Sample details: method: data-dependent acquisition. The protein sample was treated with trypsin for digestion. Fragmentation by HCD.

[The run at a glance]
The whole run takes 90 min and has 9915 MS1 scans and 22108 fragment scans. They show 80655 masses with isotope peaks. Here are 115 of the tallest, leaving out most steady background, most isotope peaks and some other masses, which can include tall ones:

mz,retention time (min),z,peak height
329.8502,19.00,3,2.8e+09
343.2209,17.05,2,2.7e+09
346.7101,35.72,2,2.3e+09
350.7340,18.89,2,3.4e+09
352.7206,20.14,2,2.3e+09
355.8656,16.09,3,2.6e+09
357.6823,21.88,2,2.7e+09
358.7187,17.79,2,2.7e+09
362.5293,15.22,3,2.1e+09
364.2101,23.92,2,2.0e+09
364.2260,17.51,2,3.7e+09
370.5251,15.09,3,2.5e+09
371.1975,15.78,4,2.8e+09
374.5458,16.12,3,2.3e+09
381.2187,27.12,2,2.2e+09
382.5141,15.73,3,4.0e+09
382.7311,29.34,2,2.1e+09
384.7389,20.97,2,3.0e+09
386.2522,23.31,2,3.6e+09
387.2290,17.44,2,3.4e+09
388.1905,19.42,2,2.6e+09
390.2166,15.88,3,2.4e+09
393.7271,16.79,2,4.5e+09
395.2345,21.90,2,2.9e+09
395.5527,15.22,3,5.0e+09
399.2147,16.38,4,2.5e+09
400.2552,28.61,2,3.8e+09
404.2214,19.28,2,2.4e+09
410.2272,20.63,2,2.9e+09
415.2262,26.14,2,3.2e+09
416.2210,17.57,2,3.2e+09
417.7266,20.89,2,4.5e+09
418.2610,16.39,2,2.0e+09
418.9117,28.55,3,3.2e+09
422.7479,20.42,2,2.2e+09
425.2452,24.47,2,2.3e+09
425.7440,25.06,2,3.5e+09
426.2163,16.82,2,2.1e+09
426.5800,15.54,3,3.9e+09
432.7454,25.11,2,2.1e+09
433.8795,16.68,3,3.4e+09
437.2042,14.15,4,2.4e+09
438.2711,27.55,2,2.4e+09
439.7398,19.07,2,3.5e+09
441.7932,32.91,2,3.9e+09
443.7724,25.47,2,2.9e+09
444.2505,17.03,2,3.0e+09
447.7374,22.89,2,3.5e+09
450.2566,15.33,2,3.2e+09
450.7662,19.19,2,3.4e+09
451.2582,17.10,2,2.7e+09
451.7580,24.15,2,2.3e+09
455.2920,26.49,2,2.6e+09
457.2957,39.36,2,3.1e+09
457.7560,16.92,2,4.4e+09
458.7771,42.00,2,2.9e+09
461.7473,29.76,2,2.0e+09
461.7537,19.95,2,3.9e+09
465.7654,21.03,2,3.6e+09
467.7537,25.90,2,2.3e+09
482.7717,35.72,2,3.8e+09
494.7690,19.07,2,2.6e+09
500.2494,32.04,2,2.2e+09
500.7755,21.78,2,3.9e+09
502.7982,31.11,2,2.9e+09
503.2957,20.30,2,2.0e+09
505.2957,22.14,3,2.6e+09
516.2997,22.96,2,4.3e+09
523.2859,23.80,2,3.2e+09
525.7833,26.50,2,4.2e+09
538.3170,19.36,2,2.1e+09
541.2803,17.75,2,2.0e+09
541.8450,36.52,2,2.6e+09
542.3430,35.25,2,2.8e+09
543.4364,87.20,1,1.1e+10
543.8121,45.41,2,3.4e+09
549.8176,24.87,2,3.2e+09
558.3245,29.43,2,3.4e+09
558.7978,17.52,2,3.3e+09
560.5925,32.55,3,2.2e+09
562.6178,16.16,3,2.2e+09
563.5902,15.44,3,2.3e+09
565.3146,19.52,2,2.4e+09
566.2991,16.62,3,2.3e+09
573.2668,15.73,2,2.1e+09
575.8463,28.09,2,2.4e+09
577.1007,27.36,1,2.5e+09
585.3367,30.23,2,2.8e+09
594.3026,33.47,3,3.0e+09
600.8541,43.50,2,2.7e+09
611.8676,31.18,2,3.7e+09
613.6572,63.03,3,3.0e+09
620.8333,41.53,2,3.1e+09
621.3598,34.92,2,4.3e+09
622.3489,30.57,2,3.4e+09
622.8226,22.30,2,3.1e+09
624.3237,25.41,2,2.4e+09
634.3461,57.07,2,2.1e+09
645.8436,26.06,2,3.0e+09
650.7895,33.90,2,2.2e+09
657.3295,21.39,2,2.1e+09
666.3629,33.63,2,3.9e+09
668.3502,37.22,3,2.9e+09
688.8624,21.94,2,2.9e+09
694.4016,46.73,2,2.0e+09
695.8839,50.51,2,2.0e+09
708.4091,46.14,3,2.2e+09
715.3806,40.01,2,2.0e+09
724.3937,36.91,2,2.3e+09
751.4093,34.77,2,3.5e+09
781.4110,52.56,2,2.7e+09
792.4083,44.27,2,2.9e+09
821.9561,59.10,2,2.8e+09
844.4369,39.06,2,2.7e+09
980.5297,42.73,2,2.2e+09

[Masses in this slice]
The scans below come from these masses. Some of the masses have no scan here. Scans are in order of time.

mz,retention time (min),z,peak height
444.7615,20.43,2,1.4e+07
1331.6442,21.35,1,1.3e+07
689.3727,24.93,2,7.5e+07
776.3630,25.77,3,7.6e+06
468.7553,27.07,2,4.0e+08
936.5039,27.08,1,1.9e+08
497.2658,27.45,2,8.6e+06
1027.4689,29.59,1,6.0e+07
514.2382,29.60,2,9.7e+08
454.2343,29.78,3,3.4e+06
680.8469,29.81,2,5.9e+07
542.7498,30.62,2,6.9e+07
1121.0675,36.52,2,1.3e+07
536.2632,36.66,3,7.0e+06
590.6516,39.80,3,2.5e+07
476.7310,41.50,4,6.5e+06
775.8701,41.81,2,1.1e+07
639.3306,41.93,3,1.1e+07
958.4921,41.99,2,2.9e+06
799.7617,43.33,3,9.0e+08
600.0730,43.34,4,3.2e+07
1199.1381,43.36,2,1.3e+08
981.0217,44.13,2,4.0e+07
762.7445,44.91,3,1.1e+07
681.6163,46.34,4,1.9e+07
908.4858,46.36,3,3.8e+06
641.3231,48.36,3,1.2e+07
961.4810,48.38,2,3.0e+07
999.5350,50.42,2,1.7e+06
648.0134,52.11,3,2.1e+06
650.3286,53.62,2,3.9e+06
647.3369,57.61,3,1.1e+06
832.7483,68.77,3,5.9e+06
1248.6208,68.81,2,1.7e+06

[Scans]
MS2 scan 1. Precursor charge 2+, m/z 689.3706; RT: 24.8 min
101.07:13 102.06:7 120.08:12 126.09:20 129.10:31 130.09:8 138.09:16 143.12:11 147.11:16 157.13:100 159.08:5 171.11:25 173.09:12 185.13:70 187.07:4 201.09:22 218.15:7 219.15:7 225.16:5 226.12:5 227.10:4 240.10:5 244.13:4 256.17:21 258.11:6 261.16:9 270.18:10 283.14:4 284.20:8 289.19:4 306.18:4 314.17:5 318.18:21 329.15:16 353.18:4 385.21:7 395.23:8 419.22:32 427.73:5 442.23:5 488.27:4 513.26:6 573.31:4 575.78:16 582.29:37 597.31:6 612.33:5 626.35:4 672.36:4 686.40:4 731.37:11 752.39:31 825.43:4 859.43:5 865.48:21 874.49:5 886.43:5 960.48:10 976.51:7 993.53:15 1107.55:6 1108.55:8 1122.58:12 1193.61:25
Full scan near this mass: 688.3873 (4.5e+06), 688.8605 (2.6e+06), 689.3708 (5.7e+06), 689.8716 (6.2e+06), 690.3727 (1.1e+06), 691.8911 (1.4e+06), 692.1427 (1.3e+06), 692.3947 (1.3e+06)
Interpretation: AIAEQLK[+42.0106]YTGNK, probability 90%
Annotation: 101.07 [Imm-Q], 102.06 [Imm-E], 126.09 [Imm-K(ac)-17], 129.10 [y(1)-18], 130.09 [y(1)-17], 143.12 [Imm-K(ac)], 147.11 [y(1)], 157.13 [a(2)], 159.08 [TG internal], 173.09 [AE-28 internal], 185.13 [b(2)], 201.09 [AE internal], 240.10 [EQ-18 internal], 244.13 [y(2)-17], 256.17 [b(3)], 258.11 [EQ internal], 261.16 [y(2)], 284.20 [LK[+42.0106] internal], 314.17 [IAE internal], 318.18 [y(3)], 329.15 [AEQ internal], 385.21 [b(4)], 419.22 [y(4)], 442.23 [IAEQ internal], 488.27 [y(8)-18^2], 513.26 [b(5)], 582.29 [y(5)], 597.31 [y(10)^2], 626.35 [b(6)], 752.39 [y(6)], 865.48 [y(7)], 976.51 [y(8)-17], 993.53 [y(8)], 1122.58 [y(9)], 1193.61 [y(10)]

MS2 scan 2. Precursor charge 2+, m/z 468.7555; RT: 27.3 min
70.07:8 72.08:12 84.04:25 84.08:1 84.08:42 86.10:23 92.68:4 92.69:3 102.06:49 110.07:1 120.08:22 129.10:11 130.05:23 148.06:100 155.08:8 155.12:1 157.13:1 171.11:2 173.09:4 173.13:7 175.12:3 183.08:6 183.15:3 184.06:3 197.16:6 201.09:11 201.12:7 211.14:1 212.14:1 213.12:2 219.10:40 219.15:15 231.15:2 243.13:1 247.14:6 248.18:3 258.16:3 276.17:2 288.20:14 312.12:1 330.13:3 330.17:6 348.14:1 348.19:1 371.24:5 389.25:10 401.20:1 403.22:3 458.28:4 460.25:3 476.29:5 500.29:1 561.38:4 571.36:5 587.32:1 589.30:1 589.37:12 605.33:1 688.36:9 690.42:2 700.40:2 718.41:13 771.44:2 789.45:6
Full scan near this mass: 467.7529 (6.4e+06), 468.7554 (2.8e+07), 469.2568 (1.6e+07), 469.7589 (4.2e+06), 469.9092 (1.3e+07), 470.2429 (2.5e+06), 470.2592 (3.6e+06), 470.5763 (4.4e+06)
Interpretation: KFISIEAE, probability 99%
Annotation: 84.04 [Imm-E-18], 84.08 [Imm-K-17], 86.10 [Imm-L/I], 102.06 [Imm-E], 120.08 [Imm-F], 130.05 [y(1)-18], 148.06 [y(1)], 173.13 [IS-28 internal], 201.09 [y(2)-18], 201.12 [IS internal], 219.10 [y(2)], 243.13 [IE internal], 248.18 [a(2)], 258.16 [b(2)-18], 276.17 [b(2)], 330.13 [y(3)-18], 330.17 [SIE internal], 348.14 [y(3)], 348.19 [FIS internal], 371.24 [b(3)-18], 389.25 [b(3)], 401.20 [SIEA internal], 458.28 [b(4)-18], 460.25 [precursor-17^2], 476.29 [b(4)], 561.38 [a(5)], 571.36 [b(5)-18], 589.37 [b(5)], 690.42 [a(6)], 700.40 [b(6)-18], 718.41 [b(6)], 771.44 [b(7)-18], 789.45 [b(7)]

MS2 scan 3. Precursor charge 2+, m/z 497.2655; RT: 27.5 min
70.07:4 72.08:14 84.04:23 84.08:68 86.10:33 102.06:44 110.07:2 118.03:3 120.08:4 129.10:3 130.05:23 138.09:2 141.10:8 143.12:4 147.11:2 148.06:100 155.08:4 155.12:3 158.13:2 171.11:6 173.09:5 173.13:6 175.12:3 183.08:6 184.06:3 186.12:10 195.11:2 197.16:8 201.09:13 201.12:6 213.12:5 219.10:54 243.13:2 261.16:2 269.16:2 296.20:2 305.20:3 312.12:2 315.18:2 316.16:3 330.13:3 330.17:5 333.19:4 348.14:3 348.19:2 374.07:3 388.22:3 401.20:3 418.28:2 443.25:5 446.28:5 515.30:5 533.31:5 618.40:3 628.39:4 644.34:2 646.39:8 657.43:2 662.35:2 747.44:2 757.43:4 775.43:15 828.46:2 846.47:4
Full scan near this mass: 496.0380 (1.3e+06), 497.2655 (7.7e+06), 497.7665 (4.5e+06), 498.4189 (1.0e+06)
Relative to scan 2, the neutral mass is about 57.02 Da heavier. The peaks in common include that scan's y(1), y(2) and y(3). Shifted by that mass: scan 2's b(2) to 333.19, b(3) to 446.28, b(4) to 533.31, b(5) to 646.39, b(6) to 775.43.
Interpretation: K[+57.0215]FISIEAE, probability 50%; or [+57.0215]-KFISIEAE, probability 40%
Localization is not certain.
Annotation for the first candidate: 84.04 [Imm-E-18], 86.10 [Imm-L/I], 102.06 [Imm-E], 120.08 [Imm-F], 130.05 [y(1)-18], 148.06 [y(1)], 158.13 [a(1)], 173.13 [IS-28 internal], 201.09 [y(2)-18], 201.12 [IS internal], 219.10 [y(2)], 243.13 [IE internal], 261.16 [FI internal], 305.20 [a(2)], 315.18 [b(2)-18], 316.16 [b(2)-17], 330.13 [y(3)-18], 330.17 [SIE internal], 333.19 [b(2)], 348.14 [y(3)], 348.19 [FIS internal], 388.22 [b(6)^2], 401.20 [SIEA internal], 418.28 [a(3)], 443.25 [ISIE internal], 446.28 [b(3)], 515.30 [b(4)-18], 533.31 [b(4)], 618.40 [a(5)], 628.39 [b(5)-18], 646.39 [b(5)], 747.44 [a(6)], 757.43 [b(6)-18], 775.43 [b(6)], 828.46 [b(7)-18], 846.47 [b(7)]

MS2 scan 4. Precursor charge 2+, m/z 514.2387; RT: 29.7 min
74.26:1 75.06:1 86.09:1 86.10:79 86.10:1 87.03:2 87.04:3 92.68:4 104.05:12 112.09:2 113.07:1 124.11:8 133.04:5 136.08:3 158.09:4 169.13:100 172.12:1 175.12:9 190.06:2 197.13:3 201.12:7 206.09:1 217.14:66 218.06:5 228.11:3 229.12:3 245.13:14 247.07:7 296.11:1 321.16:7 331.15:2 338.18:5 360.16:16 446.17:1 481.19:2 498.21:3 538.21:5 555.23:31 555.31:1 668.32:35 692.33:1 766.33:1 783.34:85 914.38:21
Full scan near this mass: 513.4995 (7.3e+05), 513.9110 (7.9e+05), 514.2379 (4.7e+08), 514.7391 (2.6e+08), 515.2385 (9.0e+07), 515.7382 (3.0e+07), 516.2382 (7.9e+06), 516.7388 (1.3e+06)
Interpretation: LMDLGC[+57.0215]YR, probability 99%
Annotation: 86.10 [Imm-L/I], 104.05 [Imm-M], 112.09 [Imm-R-17], 133.04 [Imm-C(cam)], 136.08 [Imm-Y], 158.09 [y(1)-17], 175.12 [y(1)], 190.06 [GC[+57.0215]-28 internal], 201.12 [DL-28 internal], 217.14 [a(2)], 218.06 [GC[+57.0215] internal], 229.12 [DL internal], 245.13 [b(2)], 247.07 [MD internal], 321.16 [y(2)-17], 331.15 [LGC[+57.0215] internal], 338.18 [y(2)], 360.16 [b(3)], 446.17 [DLGC[+57.0215] internal], 481.19 [y(3)-17], 498.21 [y(3)], 538.21 [y(4)-17], 555.23 [y(4)], 668.32 [y(5)], 783.34 [y(6)], 914.38 [y(7)]

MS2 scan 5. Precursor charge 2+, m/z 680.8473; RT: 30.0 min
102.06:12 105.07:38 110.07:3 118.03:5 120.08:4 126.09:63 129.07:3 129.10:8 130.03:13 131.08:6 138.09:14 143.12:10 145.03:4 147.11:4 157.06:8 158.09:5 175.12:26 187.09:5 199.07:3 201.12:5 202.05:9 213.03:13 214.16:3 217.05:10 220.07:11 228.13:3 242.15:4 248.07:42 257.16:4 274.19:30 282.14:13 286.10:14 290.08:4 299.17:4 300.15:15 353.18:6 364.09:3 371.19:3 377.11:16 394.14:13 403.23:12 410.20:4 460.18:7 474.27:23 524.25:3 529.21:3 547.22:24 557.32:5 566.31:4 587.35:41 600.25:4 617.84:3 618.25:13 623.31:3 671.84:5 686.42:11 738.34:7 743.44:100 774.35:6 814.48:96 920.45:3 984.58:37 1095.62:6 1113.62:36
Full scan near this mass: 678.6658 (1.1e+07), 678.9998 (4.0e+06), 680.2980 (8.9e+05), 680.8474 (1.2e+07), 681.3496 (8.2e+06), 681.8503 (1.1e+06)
Interpretation: SC[+57.0215]EK[+42.0106]AGVLAEVR, probability 90%
Annotation: 102.06 [Imm-E], 126.09 [Imm-K(ac)-17], 129.07 [AG internal], 143.12 [Imm-K(ac)], 158.09 [y(1)-17], 175.12 [y(1)], 214.16 [K[+42.0106]A-28 internal], 220.07 [a(2)], 228.13 [AGV internal], 242.15 [K[+42.0106]A internal], 248.07 [b(2)], 257.16 [y(2)-17], 274.19 [y(2)], 282.14 [EK[+42.0106]-18 internal], 290.08 [C[+57.0215]E internal], 299.17 [K[+42.0106]AG internal], 300.15 [EK[+42.0106] internal], 353.18 [EK[+42.0106]A-18 internal], 371.19 [EK[+42.0106]A internal], 377.11 [b(3)], 403.23 [y(3)], 460.18 [C[+57.0215]EK[+42.0106] internal], 474.27 [y(4)], 529.21 [b(4)-18], 547.22 [b(4)], 557.32 [y(10)^2], 587.35 [y(5)], 600.25 [b(5)-18], 618.25 [b(5)], 671.84 [precursor-18^2], 686.42 [y(6)], 743.44 [y(7)], 774.35 [b(7)], 814.48 [y(8)], 984.58 [y(9)], 1095.62 [y(10)-18], 1113.62 [y(10)]

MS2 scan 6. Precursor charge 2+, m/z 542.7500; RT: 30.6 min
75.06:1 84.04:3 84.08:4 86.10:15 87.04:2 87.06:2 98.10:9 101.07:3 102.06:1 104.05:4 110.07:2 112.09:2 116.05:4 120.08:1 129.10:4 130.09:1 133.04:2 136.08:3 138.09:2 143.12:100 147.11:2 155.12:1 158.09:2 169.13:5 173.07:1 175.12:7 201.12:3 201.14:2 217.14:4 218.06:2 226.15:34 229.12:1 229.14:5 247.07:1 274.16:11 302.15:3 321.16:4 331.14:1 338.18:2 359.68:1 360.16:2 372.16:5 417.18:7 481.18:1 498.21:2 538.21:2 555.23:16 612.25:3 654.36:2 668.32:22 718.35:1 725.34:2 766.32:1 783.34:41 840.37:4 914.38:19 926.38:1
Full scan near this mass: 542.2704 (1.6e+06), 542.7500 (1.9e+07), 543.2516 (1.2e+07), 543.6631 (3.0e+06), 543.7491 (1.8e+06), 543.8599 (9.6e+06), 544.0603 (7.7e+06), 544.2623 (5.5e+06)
Relative to scan 4, the neutral mass is about 57.02 Da heavier. Shared peaks include scan 4's y(1), y(2), y(3), y(4), y(5), y(6) and y(7). Shifted by that mass: scan 4's b(2) to 302.15, b(3) to 417.18.
Interpretation: [+57.0215]-LMDLGC[+57.0215]YR, probability 75%
Annotation: 86.10 [Imm-L/I], 104.05 [Imm-M], 112.09 [Imm-R-17], 133.04 [Imm-C(cam)], 136.08 [Imm-Y], 143.12 [a(1)], 158.09 [y(1)-17], 175.12 [y(1)], 201.12 [DL-28 internal], 218.06 [GC[+57.0215] internal], 229.12 [DL internal], 247.07 [MD internal], 274.16 [a(2)], 302.15 [b(2)], 321.16 [y(2)-17], 331.14 [LGC[+57.0215] internal], 338.18 [y(2)], 360.16 [MDL internal], 417.18 [b(3)], 481.18 [y(3)-17], 498.21 [y(3)], 538.21 [y(4)-17], 555.23 [y(4)], 668.32 [y(5)], 766.32 [y(6)-17], 783.34 [y(6)], 914.38 [y(7)]

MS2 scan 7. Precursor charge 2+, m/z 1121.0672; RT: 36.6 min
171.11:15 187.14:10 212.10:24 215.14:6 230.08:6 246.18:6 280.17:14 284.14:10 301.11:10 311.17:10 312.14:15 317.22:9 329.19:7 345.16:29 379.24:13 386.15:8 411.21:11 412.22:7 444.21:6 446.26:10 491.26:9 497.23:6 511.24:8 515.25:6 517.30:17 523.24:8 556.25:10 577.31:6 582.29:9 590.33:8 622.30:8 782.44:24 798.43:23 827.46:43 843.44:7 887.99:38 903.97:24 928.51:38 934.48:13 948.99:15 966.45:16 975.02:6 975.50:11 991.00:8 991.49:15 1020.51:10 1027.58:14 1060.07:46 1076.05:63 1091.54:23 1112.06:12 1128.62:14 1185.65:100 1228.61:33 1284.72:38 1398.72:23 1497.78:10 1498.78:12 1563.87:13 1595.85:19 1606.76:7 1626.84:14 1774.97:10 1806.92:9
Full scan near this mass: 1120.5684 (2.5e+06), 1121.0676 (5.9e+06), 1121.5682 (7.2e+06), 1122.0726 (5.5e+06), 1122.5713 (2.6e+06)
Interpretation: TLNDAVEVK[+43.0058]HADNTLTFGPR, probability 35%
Annotation: 187.14 [a(2)], 215.14 [b(2)], 311.17 [b(3)-18], 329.19 [y(3)], 444.21 [b(4)], 497.23 [b(5)-18], 515.25 [b(5)], 577.31 [y(5)], 1020.51 [y(9)], 1091.54 [y(10)], 1112.06 [precursor-18^2], 1228.61 [y(11)], 1498.78 [y(13)]

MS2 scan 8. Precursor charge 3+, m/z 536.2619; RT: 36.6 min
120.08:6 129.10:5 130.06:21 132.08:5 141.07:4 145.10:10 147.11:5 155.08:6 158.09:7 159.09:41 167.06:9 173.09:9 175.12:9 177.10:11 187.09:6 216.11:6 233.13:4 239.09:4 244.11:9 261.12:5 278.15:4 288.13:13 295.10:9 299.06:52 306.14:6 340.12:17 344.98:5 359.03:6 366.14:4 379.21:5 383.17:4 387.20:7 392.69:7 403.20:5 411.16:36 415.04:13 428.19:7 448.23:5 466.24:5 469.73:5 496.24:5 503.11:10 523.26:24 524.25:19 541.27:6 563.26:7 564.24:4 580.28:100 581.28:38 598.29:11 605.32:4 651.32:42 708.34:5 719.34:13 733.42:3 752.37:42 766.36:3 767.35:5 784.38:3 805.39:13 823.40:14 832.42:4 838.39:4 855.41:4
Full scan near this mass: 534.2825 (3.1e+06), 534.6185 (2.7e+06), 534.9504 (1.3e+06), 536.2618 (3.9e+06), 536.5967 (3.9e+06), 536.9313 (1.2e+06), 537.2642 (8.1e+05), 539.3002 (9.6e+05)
Interpretation: [+57.0215]-QGNALGWATAGGSGFR, probability 50%
Annotation: 120.08 [Imm-F], 145.10 [AT-28 internal], 155.08 [AT-18 internal], 158.09 [a(1)], 159.09 [Imm-W], 173.09 [AT internal], 175.12 [y(1)], 216.11 [GW-28 internal], 244.11 [GW internal], 340.12 [b(3)-17], 379.21 [y(3)], 403.20 [y(9)-18^2], 411.16 [b(4)-17], 428.19 [b(4)], 448.23 [y(4)-18], 466.24 [y(4)], 496.24 [y(10)-18^2], 523.26 [y(5)], 524.25 [b(5)-17], 541.27 [b(5)], 563.26 [y(6)-17], 580.28 [y(6)], 598.29 [b(6)], 651.32 [y(7)], 752.37 [y(8)], 766.36 [b(7)-18], 767.35 [b(7)-17], 784.38 [b(7)], 805.39 [y(9)-18], 823.40 [y(9)], 838.39 [b(8)-17], 855.41 [b(8)]

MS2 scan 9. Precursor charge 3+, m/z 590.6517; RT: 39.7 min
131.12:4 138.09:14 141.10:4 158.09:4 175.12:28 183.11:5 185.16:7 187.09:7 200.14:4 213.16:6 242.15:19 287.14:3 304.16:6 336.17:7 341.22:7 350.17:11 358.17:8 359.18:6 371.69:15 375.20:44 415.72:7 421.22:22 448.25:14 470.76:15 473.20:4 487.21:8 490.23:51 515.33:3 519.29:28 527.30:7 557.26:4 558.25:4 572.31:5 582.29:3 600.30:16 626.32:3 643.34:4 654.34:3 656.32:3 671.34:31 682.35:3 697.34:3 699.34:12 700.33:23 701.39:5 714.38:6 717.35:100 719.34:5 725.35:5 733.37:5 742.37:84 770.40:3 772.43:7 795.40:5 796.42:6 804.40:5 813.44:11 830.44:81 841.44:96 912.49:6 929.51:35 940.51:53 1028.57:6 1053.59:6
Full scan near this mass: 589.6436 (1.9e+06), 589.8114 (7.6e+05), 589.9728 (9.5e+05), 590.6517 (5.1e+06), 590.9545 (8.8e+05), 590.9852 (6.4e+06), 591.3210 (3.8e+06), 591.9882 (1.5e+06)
Interpretation: K[+57.0215]GDEIAAVVLQVDAER, probability 30%; or [+57.0215]-KGDEIAAVVLQVDAER, probability 15%; or KGDE[+57.0215]IAAVVLQVDAER, probability 15%; or KGD[+57.0215]EIAAVVLQVDAER, probability 15%
Localization is not certain.
Annotation for the first candidate: 158.09 [y(1)-17], 175.12 [y(1)], 185.16 [VL-28 internal], 213.16 [VL internal], 242.15 [LQ internal], 287.14 [y(2)-17], 304.16 [y(2)], 336.17 [b(6)^2], 341.22 [VLQ internal], 350.17 [y(6)-18^2], 358.17 [b(3)], 359.18 [y(6)^2], 371.69 [b(7)^2], 375.20 [y(3)], 415.72 [y(7)^2], 421.22 [b(8)^2], 470.76 [b(9)^2], 473.20 [y(4)-17], 487.21 [b(4)], 490.23 [y(4)], 527.30 [b(10)^2], 582.29 [b(5)-18], 600.30 [b(5)], 643.34 [a(6)], 671.34 [b(6)], 699.34 [y(6)-18], 700.33 [y(6)-17], 714.38 [a(7)], 717.35 [y(6)], 742.37 [b(7)], 813.44 [a(8)], 830.44 [y(7)], 841.44 [b(8)], 929.51 [y(8)], 940.51 [b(9)], 1028.57 [y(9)], 1053.59 [b(10)]

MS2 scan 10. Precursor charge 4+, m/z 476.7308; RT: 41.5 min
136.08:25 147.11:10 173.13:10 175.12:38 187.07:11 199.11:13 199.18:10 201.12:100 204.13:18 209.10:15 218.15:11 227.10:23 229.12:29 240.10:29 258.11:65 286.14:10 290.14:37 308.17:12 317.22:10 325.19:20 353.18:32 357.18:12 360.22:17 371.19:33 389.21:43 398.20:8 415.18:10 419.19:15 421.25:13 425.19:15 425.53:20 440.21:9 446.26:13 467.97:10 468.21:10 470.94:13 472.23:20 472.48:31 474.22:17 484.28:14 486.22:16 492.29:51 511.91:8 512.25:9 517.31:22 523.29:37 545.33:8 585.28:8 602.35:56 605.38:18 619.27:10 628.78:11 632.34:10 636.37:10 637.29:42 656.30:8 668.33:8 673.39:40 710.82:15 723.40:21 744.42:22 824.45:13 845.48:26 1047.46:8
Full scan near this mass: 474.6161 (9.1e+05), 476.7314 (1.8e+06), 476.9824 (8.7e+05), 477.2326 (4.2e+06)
Interpretation: EQIIFPEIDYDKVDR with an aluminium ion in place of three protons (+23.958 Da); the site is not settled, probability 90%
Annotation: 136.08 [Imm-Y], 175.12 [y(1)], 240.10 [b(2)-18], 258.11 [b(2)], 290.14 [y(2)], 353.18 [b(3)-18], 371.19 [b(3)], 389.21 [y(3)], 425.19 [y(10)^3], 425.53 [y(10)^3 13C], 472.23 [precursor-18^4], 472.48 [precursor-17^4], 474.22 [y(11)^3], 484.28 [b(4)], 511.91 [y(12)^3], 512.25 [y(12)^3 13C], 517.31 [y(4)], 637.29 [y(10)^2], 656.30 [y(5)], 710.82 [y(11)^2], 1047.46 [y(8)]

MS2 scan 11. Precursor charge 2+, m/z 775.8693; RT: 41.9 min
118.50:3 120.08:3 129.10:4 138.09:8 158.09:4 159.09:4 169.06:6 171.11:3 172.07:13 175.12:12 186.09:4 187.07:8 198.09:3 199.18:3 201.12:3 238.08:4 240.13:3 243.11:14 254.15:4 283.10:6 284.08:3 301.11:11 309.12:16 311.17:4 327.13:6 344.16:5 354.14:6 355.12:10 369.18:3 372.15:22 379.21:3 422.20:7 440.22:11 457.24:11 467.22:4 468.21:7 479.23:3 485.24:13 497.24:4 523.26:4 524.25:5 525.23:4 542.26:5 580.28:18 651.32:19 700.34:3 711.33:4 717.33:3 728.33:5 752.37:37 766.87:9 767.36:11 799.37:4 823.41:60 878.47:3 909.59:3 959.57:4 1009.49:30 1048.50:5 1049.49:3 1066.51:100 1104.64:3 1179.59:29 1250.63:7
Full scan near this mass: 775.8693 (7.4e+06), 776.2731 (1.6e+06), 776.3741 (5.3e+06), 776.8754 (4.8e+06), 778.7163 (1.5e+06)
Interpretation: QGN[+0.9840]ALGWATAGGSGFR, probability 80%; or Q[+0.9840]GNALGWATAGGSGFR, probability 15%
Localization is not certain.
Annotation for the first candidate: 120.08 [Imm-F], 158.09 [a(2)], 159.09 [Imm-W], 169.06 [b(2)-17], 171.11 [LG internal], 175.12 [y(1)], 186.09 [b(2)], 187.07 [N[+0.9840]A internal], 283.10 [b(3)-18], 284.08 [b(3)-17], 301.11 [b(3)], 344.16 [a(4)], 354.14 [b(4)-18], 355.12 [b(4)-17], 372.15 [b(4)], 379.21 [y(3)], 457.24 [a(5)], 467.22 [b(5)-18], 468.21 [b(5)-17], 485.24 [b(5)], 523.26 [y(5)], 524.25 [b(6)-18], 525.23 [b(6)-17], 542.26 [b(6)], 580.28 [y(6)], 651.32 [y(7)], 728.33 [b(7)], 752.37 [y(8)], 766.87 [precursor-18^2], 767.36 [precursor-17^2], 799.37 [b(8)], 823.41 [y(9)], 1009.49 [y(10)], 1048.50 [y(11)-18], 1049.49 [y(11)-17], 1066.51 [y(11)], 1179.59 [y(12)], 1250.63 [y(13)]

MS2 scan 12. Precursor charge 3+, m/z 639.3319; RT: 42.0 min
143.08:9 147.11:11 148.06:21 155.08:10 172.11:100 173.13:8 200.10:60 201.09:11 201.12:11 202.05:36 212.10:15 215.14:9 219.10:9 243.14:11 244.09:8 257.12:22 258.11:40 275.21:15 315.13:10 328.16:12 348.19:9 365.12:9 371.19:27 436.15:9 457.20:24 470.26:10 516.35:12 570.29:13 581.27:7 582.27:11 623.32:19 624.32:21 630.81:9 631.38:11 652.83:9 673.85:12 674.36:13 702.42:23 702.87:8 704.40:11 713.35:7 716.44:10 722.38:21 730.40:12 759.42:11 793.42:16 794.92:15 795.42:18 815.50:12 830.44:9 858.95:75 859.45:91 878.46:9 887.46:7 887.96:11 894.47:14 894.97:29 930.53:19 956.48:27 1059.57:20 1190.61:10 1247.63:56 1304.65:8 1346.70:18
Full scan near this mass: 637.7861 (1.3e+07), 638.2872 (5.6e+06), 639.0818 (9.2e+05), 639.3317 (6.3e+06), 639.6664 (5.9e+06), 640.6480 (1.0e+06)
Interpretation: [+57.0215]-AAGAELVGMEDLADQIKK, probability 85%
Annotation: 147.11 [y(1)], 172.11 [a(2)], 200.10 [b(2)], 201.09 [AE internal], 215.14 [EL-28 internal], 243.14 [EL internal], 244.09 [DQ internal], 257.12 [b(3)], 258.11 [GAE internal], 275.21 [y(2)], 315.13 [ADQ internal], 328.16 [b(4)], 371.19 [GAEL internal], 457.20 [b(5)], 516.35 [y(4)], 570.29 [b(6)], 624.32 [y(11)^2], 631.38 [y(5)], 673.85 [y(12)^2], 674.36 [y(12)^2 13C], 702.42 [y(6)], 730.40 [y(13)^2], 794.92 [y(14)^2], 795.42 [y(14)^2 13C], 815.50 [y(7)], 830.44 [y(15)^2], 858.95 [y(16)^2], 859.45 [y(16)^2 13C], 894.47 [y(17)^2], 894.97 [y(17)^2 13C], 930.53 [y(8)], 1059.57 [y(9)], 1190.61 [y(10)], 1247.63 [y(11)], 1346.70 [y(12)]

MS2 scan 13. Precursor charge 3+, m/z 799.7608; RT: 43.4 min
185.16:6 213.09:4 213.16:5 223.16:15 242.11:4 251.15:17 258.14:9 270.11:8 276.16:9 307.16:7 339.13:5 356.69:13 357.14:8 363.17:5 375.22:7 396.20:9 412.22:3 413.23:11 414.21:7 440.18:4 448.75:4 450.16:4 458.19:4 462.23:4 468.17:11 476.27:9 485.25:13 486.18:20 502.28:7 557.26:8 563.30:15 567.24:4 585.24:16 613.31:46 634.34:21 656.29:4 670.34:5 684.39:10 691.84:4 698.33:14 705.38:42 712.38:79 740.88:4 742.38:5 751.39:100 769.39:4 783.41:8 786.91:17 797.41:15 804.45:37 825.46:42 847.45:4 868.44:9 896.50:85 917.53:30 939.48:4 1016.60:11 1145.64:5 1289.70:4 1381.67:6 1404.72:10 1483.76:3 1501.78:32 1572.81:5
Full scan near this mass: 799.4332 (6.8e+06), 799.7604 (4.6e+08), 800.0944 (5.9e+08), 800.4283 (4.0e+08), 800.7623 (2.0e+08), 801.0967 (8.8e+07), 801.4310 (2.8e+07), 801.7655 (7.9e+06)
Interpretation: HIYAQVIAPN[+0.9840]GSEVLVAASTVEK, probability 99%
Annotation: 185.16 [VI-28 internal], 213.09 [PN[+0.9840] internal], 213.16 [VI internal], 223.16 [a(2)], 251.15 [b(2)], 258.14 [y(2)-18], 270.11 [PN[+0.9840]G internal], 276.16 [y(2)], 307.16 [b(5)^2], 356.69 [b(6)^2], 357.14 [PN[+0.9840]GS internal], 363.17 [YAQ internal], 375.22 [y(3)], 396.20 [b(3)-18], 413.23 [b(7)^2], 414.21 [b(3)], 448.75 [b(8)^2], 462.23 [YAQV internal], 476.27 [y(4)], 485.25 [b(4)], 486.18 [PN[+0.9840]GSE internal], 563.30 [y(5)], 613.31 [b(5)], 634.34 [y(6)], 684.39 [a(6)], 705.38 [y(7)], 712.38 [b(6)], 740.88 [b(14)^2], 742.38 [y(15)-18^2], 751.39 [y(15)^2], 786.91 [y(16)^2], 797.41 [b(15)^2], 804.45 [y(8)], 825.46 [b(7)], 896.50 [b(8)], 917.53 [y(9)], 1016.60 [y(10)], 1145.64 [y(11)], 1289.70 [y(13)], 1381.67 [b(13)], 1404.72 [y(14)], 1483.76 [y(15)-18], 1501.78 [y(15)], 1572.81 [y(16)]

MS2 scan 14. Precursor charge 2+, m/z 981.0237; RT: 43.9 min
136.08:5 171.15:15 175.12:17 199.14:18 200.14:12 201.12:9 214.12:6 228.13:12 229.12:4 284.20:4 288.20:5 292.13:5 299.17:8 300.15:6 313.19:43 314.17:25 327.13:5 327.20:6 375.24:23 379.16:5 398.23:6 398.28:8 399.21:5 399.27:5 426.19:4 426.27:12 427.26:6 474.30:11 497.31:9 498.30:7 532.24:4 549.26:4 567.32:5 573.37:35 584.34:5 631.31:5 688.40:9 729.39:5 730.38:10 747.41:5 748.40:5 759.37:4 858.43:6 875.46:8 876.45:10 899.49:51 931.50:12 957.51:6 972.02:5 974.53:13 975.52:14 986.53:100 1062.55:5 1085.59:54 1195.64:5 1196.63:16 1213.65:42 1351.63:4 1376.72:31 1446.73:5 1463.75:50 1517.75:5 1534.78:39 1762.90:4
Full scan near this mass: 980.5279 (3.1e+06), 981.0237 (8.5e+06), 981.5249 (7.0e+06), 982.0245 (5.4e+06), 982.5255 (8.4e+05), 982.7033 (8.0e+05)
Interpretation: VVN[+0.9840]IASYQVSPNDVVSIR, probability 60%; or VVNIASYQVSPNDVVSIR with an M+1 precursor, probability 35%
Deamidation and a 13C precursor both add about 1 Da.
Annotation for the first candidate: 136.08 [Imm-Y], 171.15 [a(2)], 175.12 [y(1)], 199.14 [b(2)], 200.14 [QV-28 internal], 201.12 [SI internal], 228.13 [QV internal], 229.12 [N[+0.9840]I internal], 288.20 [y(2)], 292.13 [YQ internal], 300.15 [N[+0.9840]IA internal], 314.17 [b(3)], 327.13 [PND internal], 375.24 [y(3)], 379.16 [SYQ internal], 427.26 [b(4)], 474.30 [y(4)], 498.30 [b(5)], 567.32 [b(6)-18], 573.37 [y(5)], 688.40 [y(6)], 730.38 [b(7)-18], 858.43 [b(8)-18], 876.45 [b(8)], 899.49 [y(8)], 957.51 [b(9)-18], 972.02 [precursor-18^2], 975.52 [b(9)], 986.53 [y(9)], 1062.55 [b(10)], 1085.59 [y(10)], 1195.64 [y(11)-18], 1196.63 [y(11)-17], 1213.65 [y(11)], 1376.72 [y(12)], 1446.73 [y(13)-17], 1463.75 [y(13)], 1517.75 [y(14)-17], 1534.78 [y(14)], 1762.90 [y(16)]

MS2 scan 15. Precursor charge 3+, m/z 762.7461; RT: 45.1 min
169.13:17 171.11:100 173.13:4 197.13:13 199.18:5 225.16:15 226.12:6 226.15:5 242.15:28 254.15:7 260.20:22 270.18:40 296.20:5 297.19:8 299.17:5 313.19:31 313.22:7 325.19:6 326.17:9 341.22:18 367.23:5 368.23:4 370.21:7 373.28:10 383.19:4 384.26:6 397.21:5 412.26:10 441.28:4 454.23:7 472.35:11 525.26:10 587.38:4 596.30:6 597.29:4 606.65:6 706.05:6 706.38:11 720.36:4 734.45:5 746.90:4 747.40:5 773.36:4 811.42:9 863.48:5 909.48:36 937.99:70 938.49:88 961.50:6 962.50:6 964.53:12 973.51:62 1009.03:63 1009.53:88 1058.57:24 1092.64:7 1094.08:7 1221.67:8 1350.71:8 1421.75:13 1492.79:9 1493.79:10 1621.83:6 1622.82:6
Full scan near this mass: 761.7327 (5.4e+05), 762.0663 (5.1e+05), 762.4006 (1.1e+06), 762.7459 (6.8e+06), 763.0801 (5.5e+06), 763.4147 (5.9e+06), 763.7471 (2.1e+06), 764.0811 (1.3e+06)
Interpretation: VAVAAGPVEAAEEKTEFDVILK, probability 99%
Annotation: 169.13 [PV-28 internal], 171.11 [b(2)], 197.13 [PV internal], 226.12 [AGP internal], 242.15 [AVA internal], 254.15 [GPV internal], 260.20 [y(2)], 270.18 [b(3)], 299.17 [VAAG internal], 313.19 [AVAA internal], 313.22 [a(4)], 325.19 [AGPV internal], 326.17 [PVE internal], 341.22 [b(4)], 373.28 [y(3)], 383.19 [GPVE internal], 384.26 [a(5)], 397.21 [PVEA internal], 412.26 [b(5)], 472.35 [y(4)], 587.38 [y(5)], 597.29 [PVEAAE internal], 706.05 [y(20)^3], 706.38 [y(20)^3 13C], 734.45 [y(6)], 746.90 [y(13)^2], 747.40 [y(13)^2 13C], 811.42 [y(14)^2], 863.48 [y(7)], 909.48 [y(16)^2], 937.99 [y(17)^2], 938.49 [y(17)^2 13C], 964.53 [y(8)], 973.51 [y(18)^2], 1009.03 [y(19)^2], 1009.53 [y(19)^2 13C], 1058.57 [y(20)^2], 1094.08 [y(21)^2], 1221.67 [y(10)], 1350.71 [y(11)], 1421.75 [y(12)], 1492.79 [y(13)], 1493.79 [y(13) 13C], 1621.83 [y(14)], 1622.82 [y(14) 13C]

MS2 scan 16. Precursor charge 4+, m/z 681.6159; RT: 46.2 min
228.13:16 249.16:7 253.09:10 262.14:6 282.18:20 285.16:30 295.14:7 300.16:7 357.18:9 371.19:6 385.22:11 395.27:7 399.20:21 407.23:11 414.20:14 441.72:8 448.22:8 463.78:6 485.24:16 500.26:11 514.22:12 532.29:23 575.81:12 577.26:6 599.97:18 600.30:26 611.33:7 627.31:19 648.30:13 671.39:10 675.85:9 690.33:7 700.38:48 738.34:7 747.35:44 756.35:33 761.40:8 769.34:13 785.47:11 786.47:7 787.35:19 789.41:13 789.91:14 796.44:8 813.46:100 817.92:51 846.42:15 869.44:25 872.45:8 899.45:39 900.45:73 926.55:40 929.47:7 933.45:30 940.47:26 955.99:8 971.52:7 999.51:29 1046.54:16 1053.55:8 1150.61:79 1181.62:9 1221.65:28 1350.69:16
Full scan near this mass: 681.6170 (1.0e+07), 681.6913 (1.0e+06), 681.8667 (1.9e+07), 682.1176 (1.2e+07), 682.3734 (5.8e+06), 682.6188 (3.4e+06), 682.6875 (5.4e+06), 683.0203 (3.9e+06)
Interpretation: AANKFPAIIYGGK[+42.0106]EAPLAIELDHDK, probability 90%
Annotation: 228.13 [GK[+42.0106] internal], 253.09 [DH internal], 262.14 [y(2)], 282.18 [PAI internal], 285.16 [GGK[+42.0106] internal], 300.16 [K[+42.0106]E internal], 357.18 [GK[+42.0106]E internal], 371.19 [K[+42.0106]EA internal], 385.22 [b(4)], 395.27 [PAII internal], 399.20 [y(3)], 407.23 [b(8)^2], 414.20 [GGK[+42.0106]E internal], 448.22 [YGGK[+42.0106] internal], 463.78 [b(9)^2], 532.29 [b(5)], 575.81 [y(10)^2], 599.97 [y(16)^3], 600.30 [y(16)^3 13C], 611.33 [y(11)^2], 627.31 [y(5)], 675.85 [y(12)^2], 700.38 [b(7)], 738.34 [y(6)-18], 756.35 [y(6)], 789.41 [y(14)^2], 789.91 [y(14)^2 13C], 813.46 [b(8)], 817.92 [y(15)^2], 869.44 [y(7)], 899.45 [y(16)^2], 926.55 [b(9)], 940.47 [y(8)], 955.99 [y(17)^2], 1053.55 [y(9)], 1150.61 [y(10)], 1221.65 [y(11)], 1350.69 [y(12)]

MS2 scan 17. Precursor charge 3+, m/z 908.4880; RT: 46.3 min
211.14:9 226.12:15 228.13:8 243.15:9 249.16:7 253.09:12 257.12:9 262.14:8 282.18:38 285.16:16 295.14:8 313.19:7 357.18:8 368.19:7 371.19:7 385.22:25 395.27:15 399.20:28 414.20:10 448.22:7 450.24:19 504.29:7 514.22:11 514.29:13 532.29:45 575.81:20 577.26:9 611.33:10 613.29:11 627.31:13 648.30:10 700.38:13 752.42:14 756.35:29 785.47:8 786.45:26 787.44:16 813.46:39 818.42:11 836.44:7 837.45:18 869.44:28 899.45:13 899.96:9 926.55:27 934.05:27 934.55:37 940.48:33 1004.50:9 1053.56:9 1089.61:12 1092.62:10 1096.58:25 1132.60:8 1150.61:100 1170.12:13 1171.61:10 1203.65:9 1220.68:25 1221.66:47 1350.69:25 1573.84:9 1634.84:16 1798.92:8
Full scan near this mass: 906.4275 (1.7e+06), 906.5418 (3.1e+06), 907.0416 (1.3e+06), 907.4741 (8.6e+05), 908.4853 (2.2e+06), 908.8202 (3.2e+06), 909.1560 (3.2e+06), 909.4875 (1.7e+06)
The same neutral mass as scan 16, in a different charge state and at about the same time. Shared peaks include that scan's y(8), y(9), y(10), y(10)^2, y(11), y(11)^2, y(12) and y(16)^2.
Interpretation: AANKFPAIIYGGK[+42.0106]EAPLAIELDHDK, probability 90%
Annotation: 211.14 [PL internal], 228.13 [GK[+42.0106] internal], 243.15 [NK internal], 253.09 [DH internal], 257.12 [b(3)], 262.14 [y(2)], 282.18 [PAI internal], 285.16 [GGK[+42.0106] internal], 357.18 [GK[+42.0106]E internal], 368.19 [b(4)-17], 371.19 [K[+42.0106]EA internal], 385.22 [b(4)], 395.27 [PAII internal], 399.20 [y(3)], 414.20 [GGK[+42.0106]E internal], 448.22 [YGGK[+42.0106] internal], 504.29 [a(5)], 514.22 [y(4)], 532.29 [b(5)], 575.81 [y(10)^2], 611.33 [y(11)^2], 627.31 [y(5)], 700.38 [b(7)], 756.35 [y(6)], 785.47 [a(8)], 813.46 [b(8)], 869.44 [y(7)], 899.45 [y(16)^2], 926.55 [b(9)], 940.48 [y(8)], 1053.56 [y(9)], 1089.61 [b(10)], 1096.58 [y(20)^2], 1132.60 [y(10)-18], 1150.61 [y(10)], 1170.12 [y(21)^2], 1203.65 [b(12)], 1221.66 [y(11)], 1350.69 [y(12)], 1573.84 [b(15)], 1634.84 [y(15)]

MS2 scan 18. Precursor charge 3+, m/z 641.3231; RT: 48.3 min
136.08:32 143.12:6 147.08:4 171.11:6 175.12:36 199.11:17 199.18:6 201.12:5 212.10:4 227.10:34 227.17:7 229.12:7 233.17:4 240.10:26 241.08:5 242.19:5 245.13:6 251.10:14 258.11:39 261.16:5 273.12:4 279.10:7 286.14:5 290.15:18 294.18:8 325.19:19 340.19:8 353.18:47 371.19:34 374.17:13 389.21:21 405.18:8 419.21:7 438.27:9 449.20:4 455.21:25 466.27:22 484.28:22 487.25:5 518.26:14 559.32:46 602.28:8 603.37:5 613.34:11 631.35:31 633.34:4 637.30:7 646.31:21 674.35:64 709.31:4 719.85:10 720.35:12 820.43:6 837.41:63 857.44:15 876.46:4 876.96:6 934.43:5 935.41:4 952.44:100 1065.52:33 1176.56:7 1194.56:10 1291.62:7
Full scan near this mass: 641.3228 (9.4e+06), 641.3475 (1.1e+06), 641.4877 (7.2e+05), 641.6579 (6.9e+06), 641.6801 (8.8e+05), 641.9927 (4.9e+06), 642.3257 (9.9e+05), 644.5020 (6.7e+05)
Compared with scan 10, this peptide measures about 18.05 Da heavier. The peaks in common include that scan's b(2), b(3), b(4), y(1), y(2) and y(3). Moved by the same mass, divided by the ion's charge: that scan's y(5) to 674.35, y(8) to 1065.52, y(10)^2 to 646.31, y(11)^2 to 719.85.
Interpretation: EQIIFPEIDYDK[+42.0106]VDR, probability 90%
Annotation: 136.08 [Imm-Y], 143.12 [Imm-K(ac)], 175.12 [y(1)], 199.11 [PE-28 internal], 199.18 [II-28 internal], 201.12 [ID-28 internal], 227.10 [PE internal], 227.17 [II internal], 229.12 [ID internal], 233.17 [IF-28 internal], 240.10 [b(2)-18], 241.08 [b(2)-17], 245.13 [FP internal], 251.10 [DY-28 internal], 258.11 [b(2)], 261.16 [IF internal], 273.12 [y(2)-17], 279.10 [DY internal], 286.14 [DK[+42.0106] internal], 290.15 [y(2)], 340.19 [PEI internal], 353.18 [b(3)-18], 371.19 [b(3)], 374.17 [FPE internal], 389.21 [y(3)], 419.21 [y(6)^2], 449.20 [YDK[+42.0106] internal], 455.21 [PEID internal], 466.27 [b(4)-18], 484.28 [b(4)], 487.25 [IFPE internal], 559.32 [y(4)], 613.34 [b(5)-18], 631.35 [b(5)], 637.30 [y(10)-18^2], 646.31 [y(10)^2], 674.35 [y(5)], 719.85 [y(11)^2], 720.35 [y(11)^2 13C], 837.41 [y(6)], 857.44 [b(7)], 934.43 [y(7)-18], 935.41 [y(7)-17], 952.44 [y(7)], 1065.52 [y(8)], 1176.56 [y(9)-18], 1194.56 [y(9)], 1291.62 [y(10)]

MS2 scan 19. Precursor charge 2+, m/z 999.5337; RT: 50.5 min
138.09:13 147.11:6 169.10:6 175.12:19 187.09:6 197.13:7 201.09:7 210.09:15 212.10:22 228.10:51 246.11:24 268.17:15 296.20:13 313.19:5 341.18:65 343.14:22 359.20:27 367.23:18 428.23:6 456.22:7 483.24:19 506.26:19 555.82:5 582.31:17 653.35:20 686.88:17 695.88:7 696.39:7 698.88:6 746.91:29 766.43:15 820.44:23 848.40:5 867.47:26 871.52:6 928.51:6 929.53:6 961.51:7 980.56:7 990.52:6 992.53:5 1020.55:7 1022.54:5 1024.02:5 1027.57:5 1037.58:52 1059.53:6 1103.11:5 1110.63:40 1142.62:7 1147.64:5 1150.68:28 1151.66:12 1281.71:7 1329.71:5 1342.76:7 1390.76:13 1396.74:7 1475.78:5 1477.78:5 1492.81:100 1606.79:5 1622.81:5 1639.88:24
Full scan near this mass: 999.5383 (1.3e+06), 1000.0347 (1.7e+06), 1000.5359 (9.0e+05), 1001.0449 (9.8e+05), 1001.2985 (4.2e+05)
Interpretation: [+57.0215]-STIFPNMIGLTIAVHNGR, probability 75%
Annotation: 175.12 [y(1)], 212.10 [PN internal], 228.10 [b(2)-18], 246.11 [b(2)], 341.18 [b(3)-18], 343.14 [PNM internal], 359.20 [b(3)], 456.22 [PNMI internal], 483.24 [y(4)], 506.26 [b(4)], 582.31 [y(5)], 653.35 [y(6)], 746.91 [y(14)^2], 766.43 [y(7)], 820.44 [y(15)^2], 848.40 [b(7)], 867.47 [y(8)], 980.56 [y(9)], 990.52 [precursor-18^2], 1020.55 [y(10)-17], 1037.58 [y(10)], 1150.68 [y(11)], 1281.71 [y(12)], 1475.78 [y(14)-17], 1492.81 [y(14)], 1639.88 [y(15)]

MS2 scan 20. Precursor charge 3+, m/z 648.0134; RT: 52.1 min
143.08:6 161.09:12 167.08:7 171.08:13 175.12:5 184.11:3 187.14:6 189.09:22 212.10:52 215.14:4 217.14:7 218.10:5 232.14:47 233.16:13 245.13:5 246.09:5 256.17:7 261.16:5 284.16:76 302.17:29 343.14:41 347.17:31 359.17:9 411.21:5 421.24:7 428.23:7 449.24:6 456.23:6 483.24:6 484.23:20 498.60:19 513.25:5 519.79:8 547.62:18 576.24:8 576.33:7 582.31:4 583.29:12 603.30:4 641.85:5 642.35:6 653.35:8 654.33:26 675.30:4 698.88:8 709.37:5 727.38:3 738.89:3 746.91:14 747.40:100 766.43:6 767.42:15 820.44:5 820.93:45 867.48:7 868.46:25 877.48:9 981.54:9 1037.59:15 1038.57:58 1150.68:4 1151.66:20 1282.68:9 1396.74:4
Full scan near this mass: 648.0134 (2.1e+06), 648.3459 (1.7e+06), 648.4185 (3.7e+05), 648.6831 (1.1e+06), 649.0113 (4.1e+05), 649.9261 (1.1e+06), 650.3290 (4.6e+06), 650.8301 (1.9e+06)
Interpretation: STIFPNMIGLTIAVHN[+0.9840]GR, probability 99%
Annotation: 161.09 [a(2)], 171.08 [b(2)-18], 175.12 [y(1)], 184.11 [PN-28 internal], 187.14 [TI-28 internal], 189.09 [b(2)], 212.10 [PN internal], 215.14 [TI internal], 218.10 [NM-28 internal], 232.14 [y(2)], 233.16 [IF-28 internal], 245.13 [FP internal], 246.09 [NM internal], 261.16 [IF internal], 284.16 [b(3)-18], 302.17 [b(3)], 343.14 [PNM internal], 347.17 [y(3)], 359.17 [FPN internal], 421.24 [a(4)], 449.24 [b(4)], 456.23 [PNMI internal], 484.23 [y(4)], 513.25 [PNMIG internal], 519.79 [y(10)^2], 547.62 [y(15)^3], 576.33 [y(11)^2], 583.29 [y(5)], 641.85 [y(12)^2], 642.35 [y(12)^2 13C], 654.33 [y(6)], 698.88 [y(13)^2], 738.89 [y(14)-17^2], 747.40 [y(14)^2], 767.42 [y(7)], 820.93 [y(15)^2], 868.46 [y(8)], 877.48 [y(16)^2], 981.54 [y(9)], 1038.57 [y(10)], 1151.66 [y(11)], 1282.68 [y(12)], 1396.74 [y(13)]

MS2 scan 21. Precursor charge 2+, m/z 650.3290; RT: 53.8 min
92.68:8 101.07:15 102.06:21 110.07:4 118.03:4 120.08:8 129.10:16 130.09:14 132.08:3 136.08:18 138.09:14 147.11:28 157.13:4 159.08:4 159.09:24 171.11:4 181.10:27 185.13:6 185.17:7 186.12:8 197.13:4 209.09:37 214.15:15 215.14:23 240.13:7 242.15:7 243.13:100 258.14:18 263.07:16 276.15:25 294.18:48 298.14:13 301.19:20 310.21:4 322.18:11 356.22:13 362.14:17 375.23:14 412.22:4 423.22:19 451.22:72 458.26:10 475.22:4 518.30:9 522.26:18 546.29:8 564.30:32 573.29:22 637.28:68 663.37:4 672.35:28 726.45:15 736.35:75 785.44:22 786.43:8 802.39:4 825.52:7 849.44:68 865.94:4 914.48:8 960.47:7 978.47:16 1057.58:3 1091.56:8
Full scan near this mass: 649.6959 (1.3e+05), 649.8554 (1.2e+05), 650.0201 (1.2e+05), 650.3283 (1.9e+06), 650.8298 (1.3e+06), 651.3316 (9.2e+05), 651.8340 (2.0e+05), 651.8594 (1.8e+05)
Interpretation: [-17.0265]-QPLELVDM[+15.9949]VEK, probability 99%
Annotation: 101.07 [Imm-Q], 102.06 [Imm-E], 129.10 [y(1)-18], 130.09 [y(1)-17], 147.11 [y(1)], 181.10 [a(2)], 209.09 [b(2)], 215.14 [LE-28 internal], 243.13 [LE internal], 258.14 [y(2)-18], 263.07 [DM[+15.9949] internal], 276.15 [y(2)], 294.18 [a(3)], 322.18 [b(3)], 356.22 [LEL internal], 362.14 [VDM[+15.9949] internal], 375.23 [y(3)], 423.22 [a(4)], 451.22 [b(4)], 458.26 [y(4)-64], 475.22 [LVDM[+15.9949] internal], 522.26 [y(4)], 546.29 [y(9)^2], 564.30 [b(5)], 573.29 [y(5)-64], 637.28 [y(5)], 663.37 [b(6)], 672.35 [y(6)-64], 736.35 [y(6)], 785.44 [y(7)-64], 849.44 [y(7)], 914.48 [y(8)-64], 960.47 [y(8)-18], 978.47 [y(8)], 1091.56 [y(9)]

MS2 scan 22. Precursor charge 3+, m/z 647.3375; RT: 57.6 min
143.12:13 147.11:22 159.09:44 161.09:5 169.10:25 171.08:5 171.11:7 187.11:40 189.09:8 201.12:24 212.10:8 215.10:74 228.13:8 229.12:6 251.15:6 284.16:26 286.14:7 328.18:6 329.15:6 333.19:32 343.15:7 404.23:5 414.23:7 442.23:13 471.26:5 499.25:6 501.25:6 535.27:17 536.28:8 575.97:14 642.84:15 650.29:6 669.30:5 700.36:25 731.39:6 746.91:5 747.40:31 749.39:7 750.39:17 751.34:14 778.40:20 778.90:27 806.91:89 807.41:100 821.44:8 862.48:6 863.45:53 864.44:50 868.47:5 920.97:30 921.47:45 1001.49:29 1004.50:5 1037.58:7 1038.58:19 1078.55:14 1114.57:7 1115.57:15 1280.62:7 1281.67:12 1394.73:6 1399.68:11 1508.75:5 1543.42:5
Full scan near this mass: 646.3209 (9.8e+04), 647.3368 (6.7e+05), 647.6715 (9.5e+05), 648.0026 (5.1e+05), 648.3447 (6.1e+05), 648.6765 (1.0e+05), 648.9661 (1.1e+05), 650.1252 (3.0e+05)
Interpretation: VDLGGVDGLLHITDMAWK, probability 99%
Annotation: 143.12 [LG-28 internal], 147.11 [y(1)], 159.09 [Imm-W], 171.11 [LG internal], 187.11 [a(2)], 201.12 [DL-28 internal], 215.10 [b(2)], 228.13 [LGG internal], 229.12 [DL internal], 251.15 [LH internal], 286.14 [DLG internal], 328.18 [b(3)], 329.15 [GGVD internal], 333.19 [y(2)], 404.23 [y(3)], 414.23 [a(5)], 442.23 [b(5)], 501.25 [y(8)^2], 535.27 [y(4)], 575.97 [y(16)^3], 642.84 [y(11)^2], 650.29 [y(5)], 700.36 [y(12)^2], 751.34 [y(6)], 778.40 [y(14)^2], 778.90 [y(14)^2 13C], 806.91 [y(15)^2], 807.41 [y(15)^2 13C], 863.45 [y(16)^2], 920.97 [y(17)^2], 921.47 [y(17)^2 13C], 1001.49 [y(8)], 1114.57 [y(9)]

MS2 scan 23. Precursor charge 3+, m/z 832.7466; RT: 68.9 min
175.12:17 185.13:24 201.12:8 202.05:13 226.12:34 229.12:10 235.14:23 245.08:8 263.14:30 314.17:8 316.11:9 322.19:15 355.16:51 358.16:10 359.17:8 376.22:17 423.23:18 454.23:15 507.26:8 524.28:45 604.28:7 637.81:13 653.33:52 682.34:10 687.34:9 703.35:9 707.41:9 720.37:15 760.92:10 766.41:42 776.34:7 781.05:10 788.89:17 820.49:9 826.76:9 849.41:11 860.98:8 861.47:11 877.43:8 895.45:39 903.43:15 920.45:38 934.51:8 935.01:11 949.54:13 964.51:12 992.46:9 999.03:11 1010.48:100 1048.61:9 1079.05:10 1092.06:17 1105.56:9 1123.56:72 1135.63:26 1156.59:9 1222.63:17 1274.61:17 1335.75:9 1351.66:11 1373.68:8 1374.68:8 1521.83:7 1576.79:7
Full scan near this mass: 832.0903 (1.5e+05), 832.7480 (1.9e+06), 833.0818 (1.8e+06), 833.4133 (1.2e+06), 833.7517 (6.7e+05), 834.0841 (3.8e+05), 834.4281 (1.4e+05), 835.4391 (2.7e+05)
Interpretation: YVLMNVEAPQEVIDELETTFR, probability 99%
Annotation: 175.12 [y(1)], 201.12 [VE-28 internal], 226.12 [PQ internal], 229.12 [VE internal], 235.14 [a(2)], 245.08 [DE internal], 263.14 [b(2)], 322.19 [y(2)], 355.16 [PQE internal], 358.16 [IDE internal], 359.17 [LMN internal], 376.22 [b(3)], 423.23 [y(3)], 454.23 [PQEV internal], 507.26 [b(4)], 524.28 [y(4)], 604.28 [b(5)-17], 653.33 [y(5)], 682.34 [PQEVID internal], 703.35 [b(6)-17], 720.37 [b(6)], 766.41 [y(6)], 788.89 [y(13)^2], 849.41 [b(7)], 895.45 [y(7)], 903.43 [b(8)-17], 920.45 [b(8)], 992.46 [y(8)-18], 1010.48 [y(8)], 1105.56 [y(9)-18], 1123.56 [y(9)], 1222.63 [y(10)], 1274.61 [b(11)], 1351.66 [y(11)], 1373.68 [b(12)], 1374.68 [b(12) 13C], 1576.79 [y(13)]

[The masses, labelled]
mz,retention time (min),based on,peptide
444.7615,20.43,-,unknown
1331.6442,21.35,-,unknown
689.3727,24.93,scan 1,AIAEQLK[+42.0106]YTGNK
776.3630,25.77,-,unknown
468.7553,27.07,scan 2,KFISIEAE
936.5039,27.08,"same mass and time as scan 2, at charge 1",KFISIEAE
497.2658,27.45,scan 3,K[+57.0215]FISIEAE (site uncertain)
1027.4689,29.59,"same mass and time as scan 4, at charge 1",LMDLGC[+57.0215]YR
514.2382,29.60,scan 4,LMDLGC[+57.0215]YR
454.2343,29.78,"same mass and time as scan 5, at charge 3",SC[+57.0215]EK[+42.0106]AGVLAEVR
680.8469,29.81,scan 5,SC[+57.0215]EK[+42.0106]AGVLAEVR
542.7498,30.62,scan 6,[+57.0215]-LMDLGC[+57.0215]YR (uncertain)
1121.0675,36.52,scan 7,TLNDAVEVK[+43.0058]HADNTLTFGPR (only a guess)
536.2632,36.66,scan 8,[+57.0215]-QGNALGWATAGGSGFR (uncertain)
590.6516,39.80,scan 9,K[+57.0215]GDEIAAVVLQVDAER (only a guess)
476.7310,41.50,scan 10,"EQIIFPEIDYDKVDR, carrying an aluminium ion in place of three protons (+23.958 Da) at an undetermined site"
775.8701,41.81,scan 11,QGN[+0.9840]ALGWATAGGSGFR (site uncertain)
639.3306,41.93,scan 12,[+57.0215]-AAGAELVGMEDLADQIKK
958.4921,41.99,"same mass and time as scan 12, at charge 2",[+57.0215]-AAGAELVGMEDLADQIKK
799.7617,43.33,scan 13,HIYAQVIAPN[+0.9840]GSEVLVAASTVEK
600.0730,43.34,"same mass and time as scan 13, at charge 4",HIYAQVIAPN[+0.9840]GSEVLVAASTVEK
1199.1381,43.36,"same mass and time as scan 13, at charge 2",HIYAQVIAPN[+0.9840]GSEVLVAASTVEK
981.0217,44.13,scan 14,VVN[+0.9840]IASYQVSPNDVVSIR (uncertain)
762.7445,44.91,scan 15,VAVAAGPVEAAEEKTEFDVILK
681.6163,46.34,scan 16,AANKFPAIIYGGK[+42.0106]EAPLAIELDHDK
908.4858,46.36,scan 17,AANKFPAIIYGGK[+42.0106]EAPLAIELDHDK
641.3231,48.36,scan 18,EQIIFPEIDYDK[+42.0106]VDR
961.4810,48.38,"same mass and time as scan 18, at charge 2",EQIIFPEIDYDK[+42.0106]VDR
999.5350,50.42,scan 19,[+57.0215]-STIFPNMIGLTIAVHNGR (uncertain)
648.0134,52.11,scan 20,STIFPNMIGLTIAVHN[+0.9840]GR
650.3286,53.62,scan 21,[-17.0265]-QPLELVDM[+15.9949]VEK
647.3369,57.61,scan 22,VDLGGVDGLLHITDMAWK
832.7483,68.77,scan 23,YVLMNVEAPQEVIDELETTFR
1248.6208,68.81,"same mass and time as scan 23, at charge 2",YVLMNVEAPQEVIDELETTFR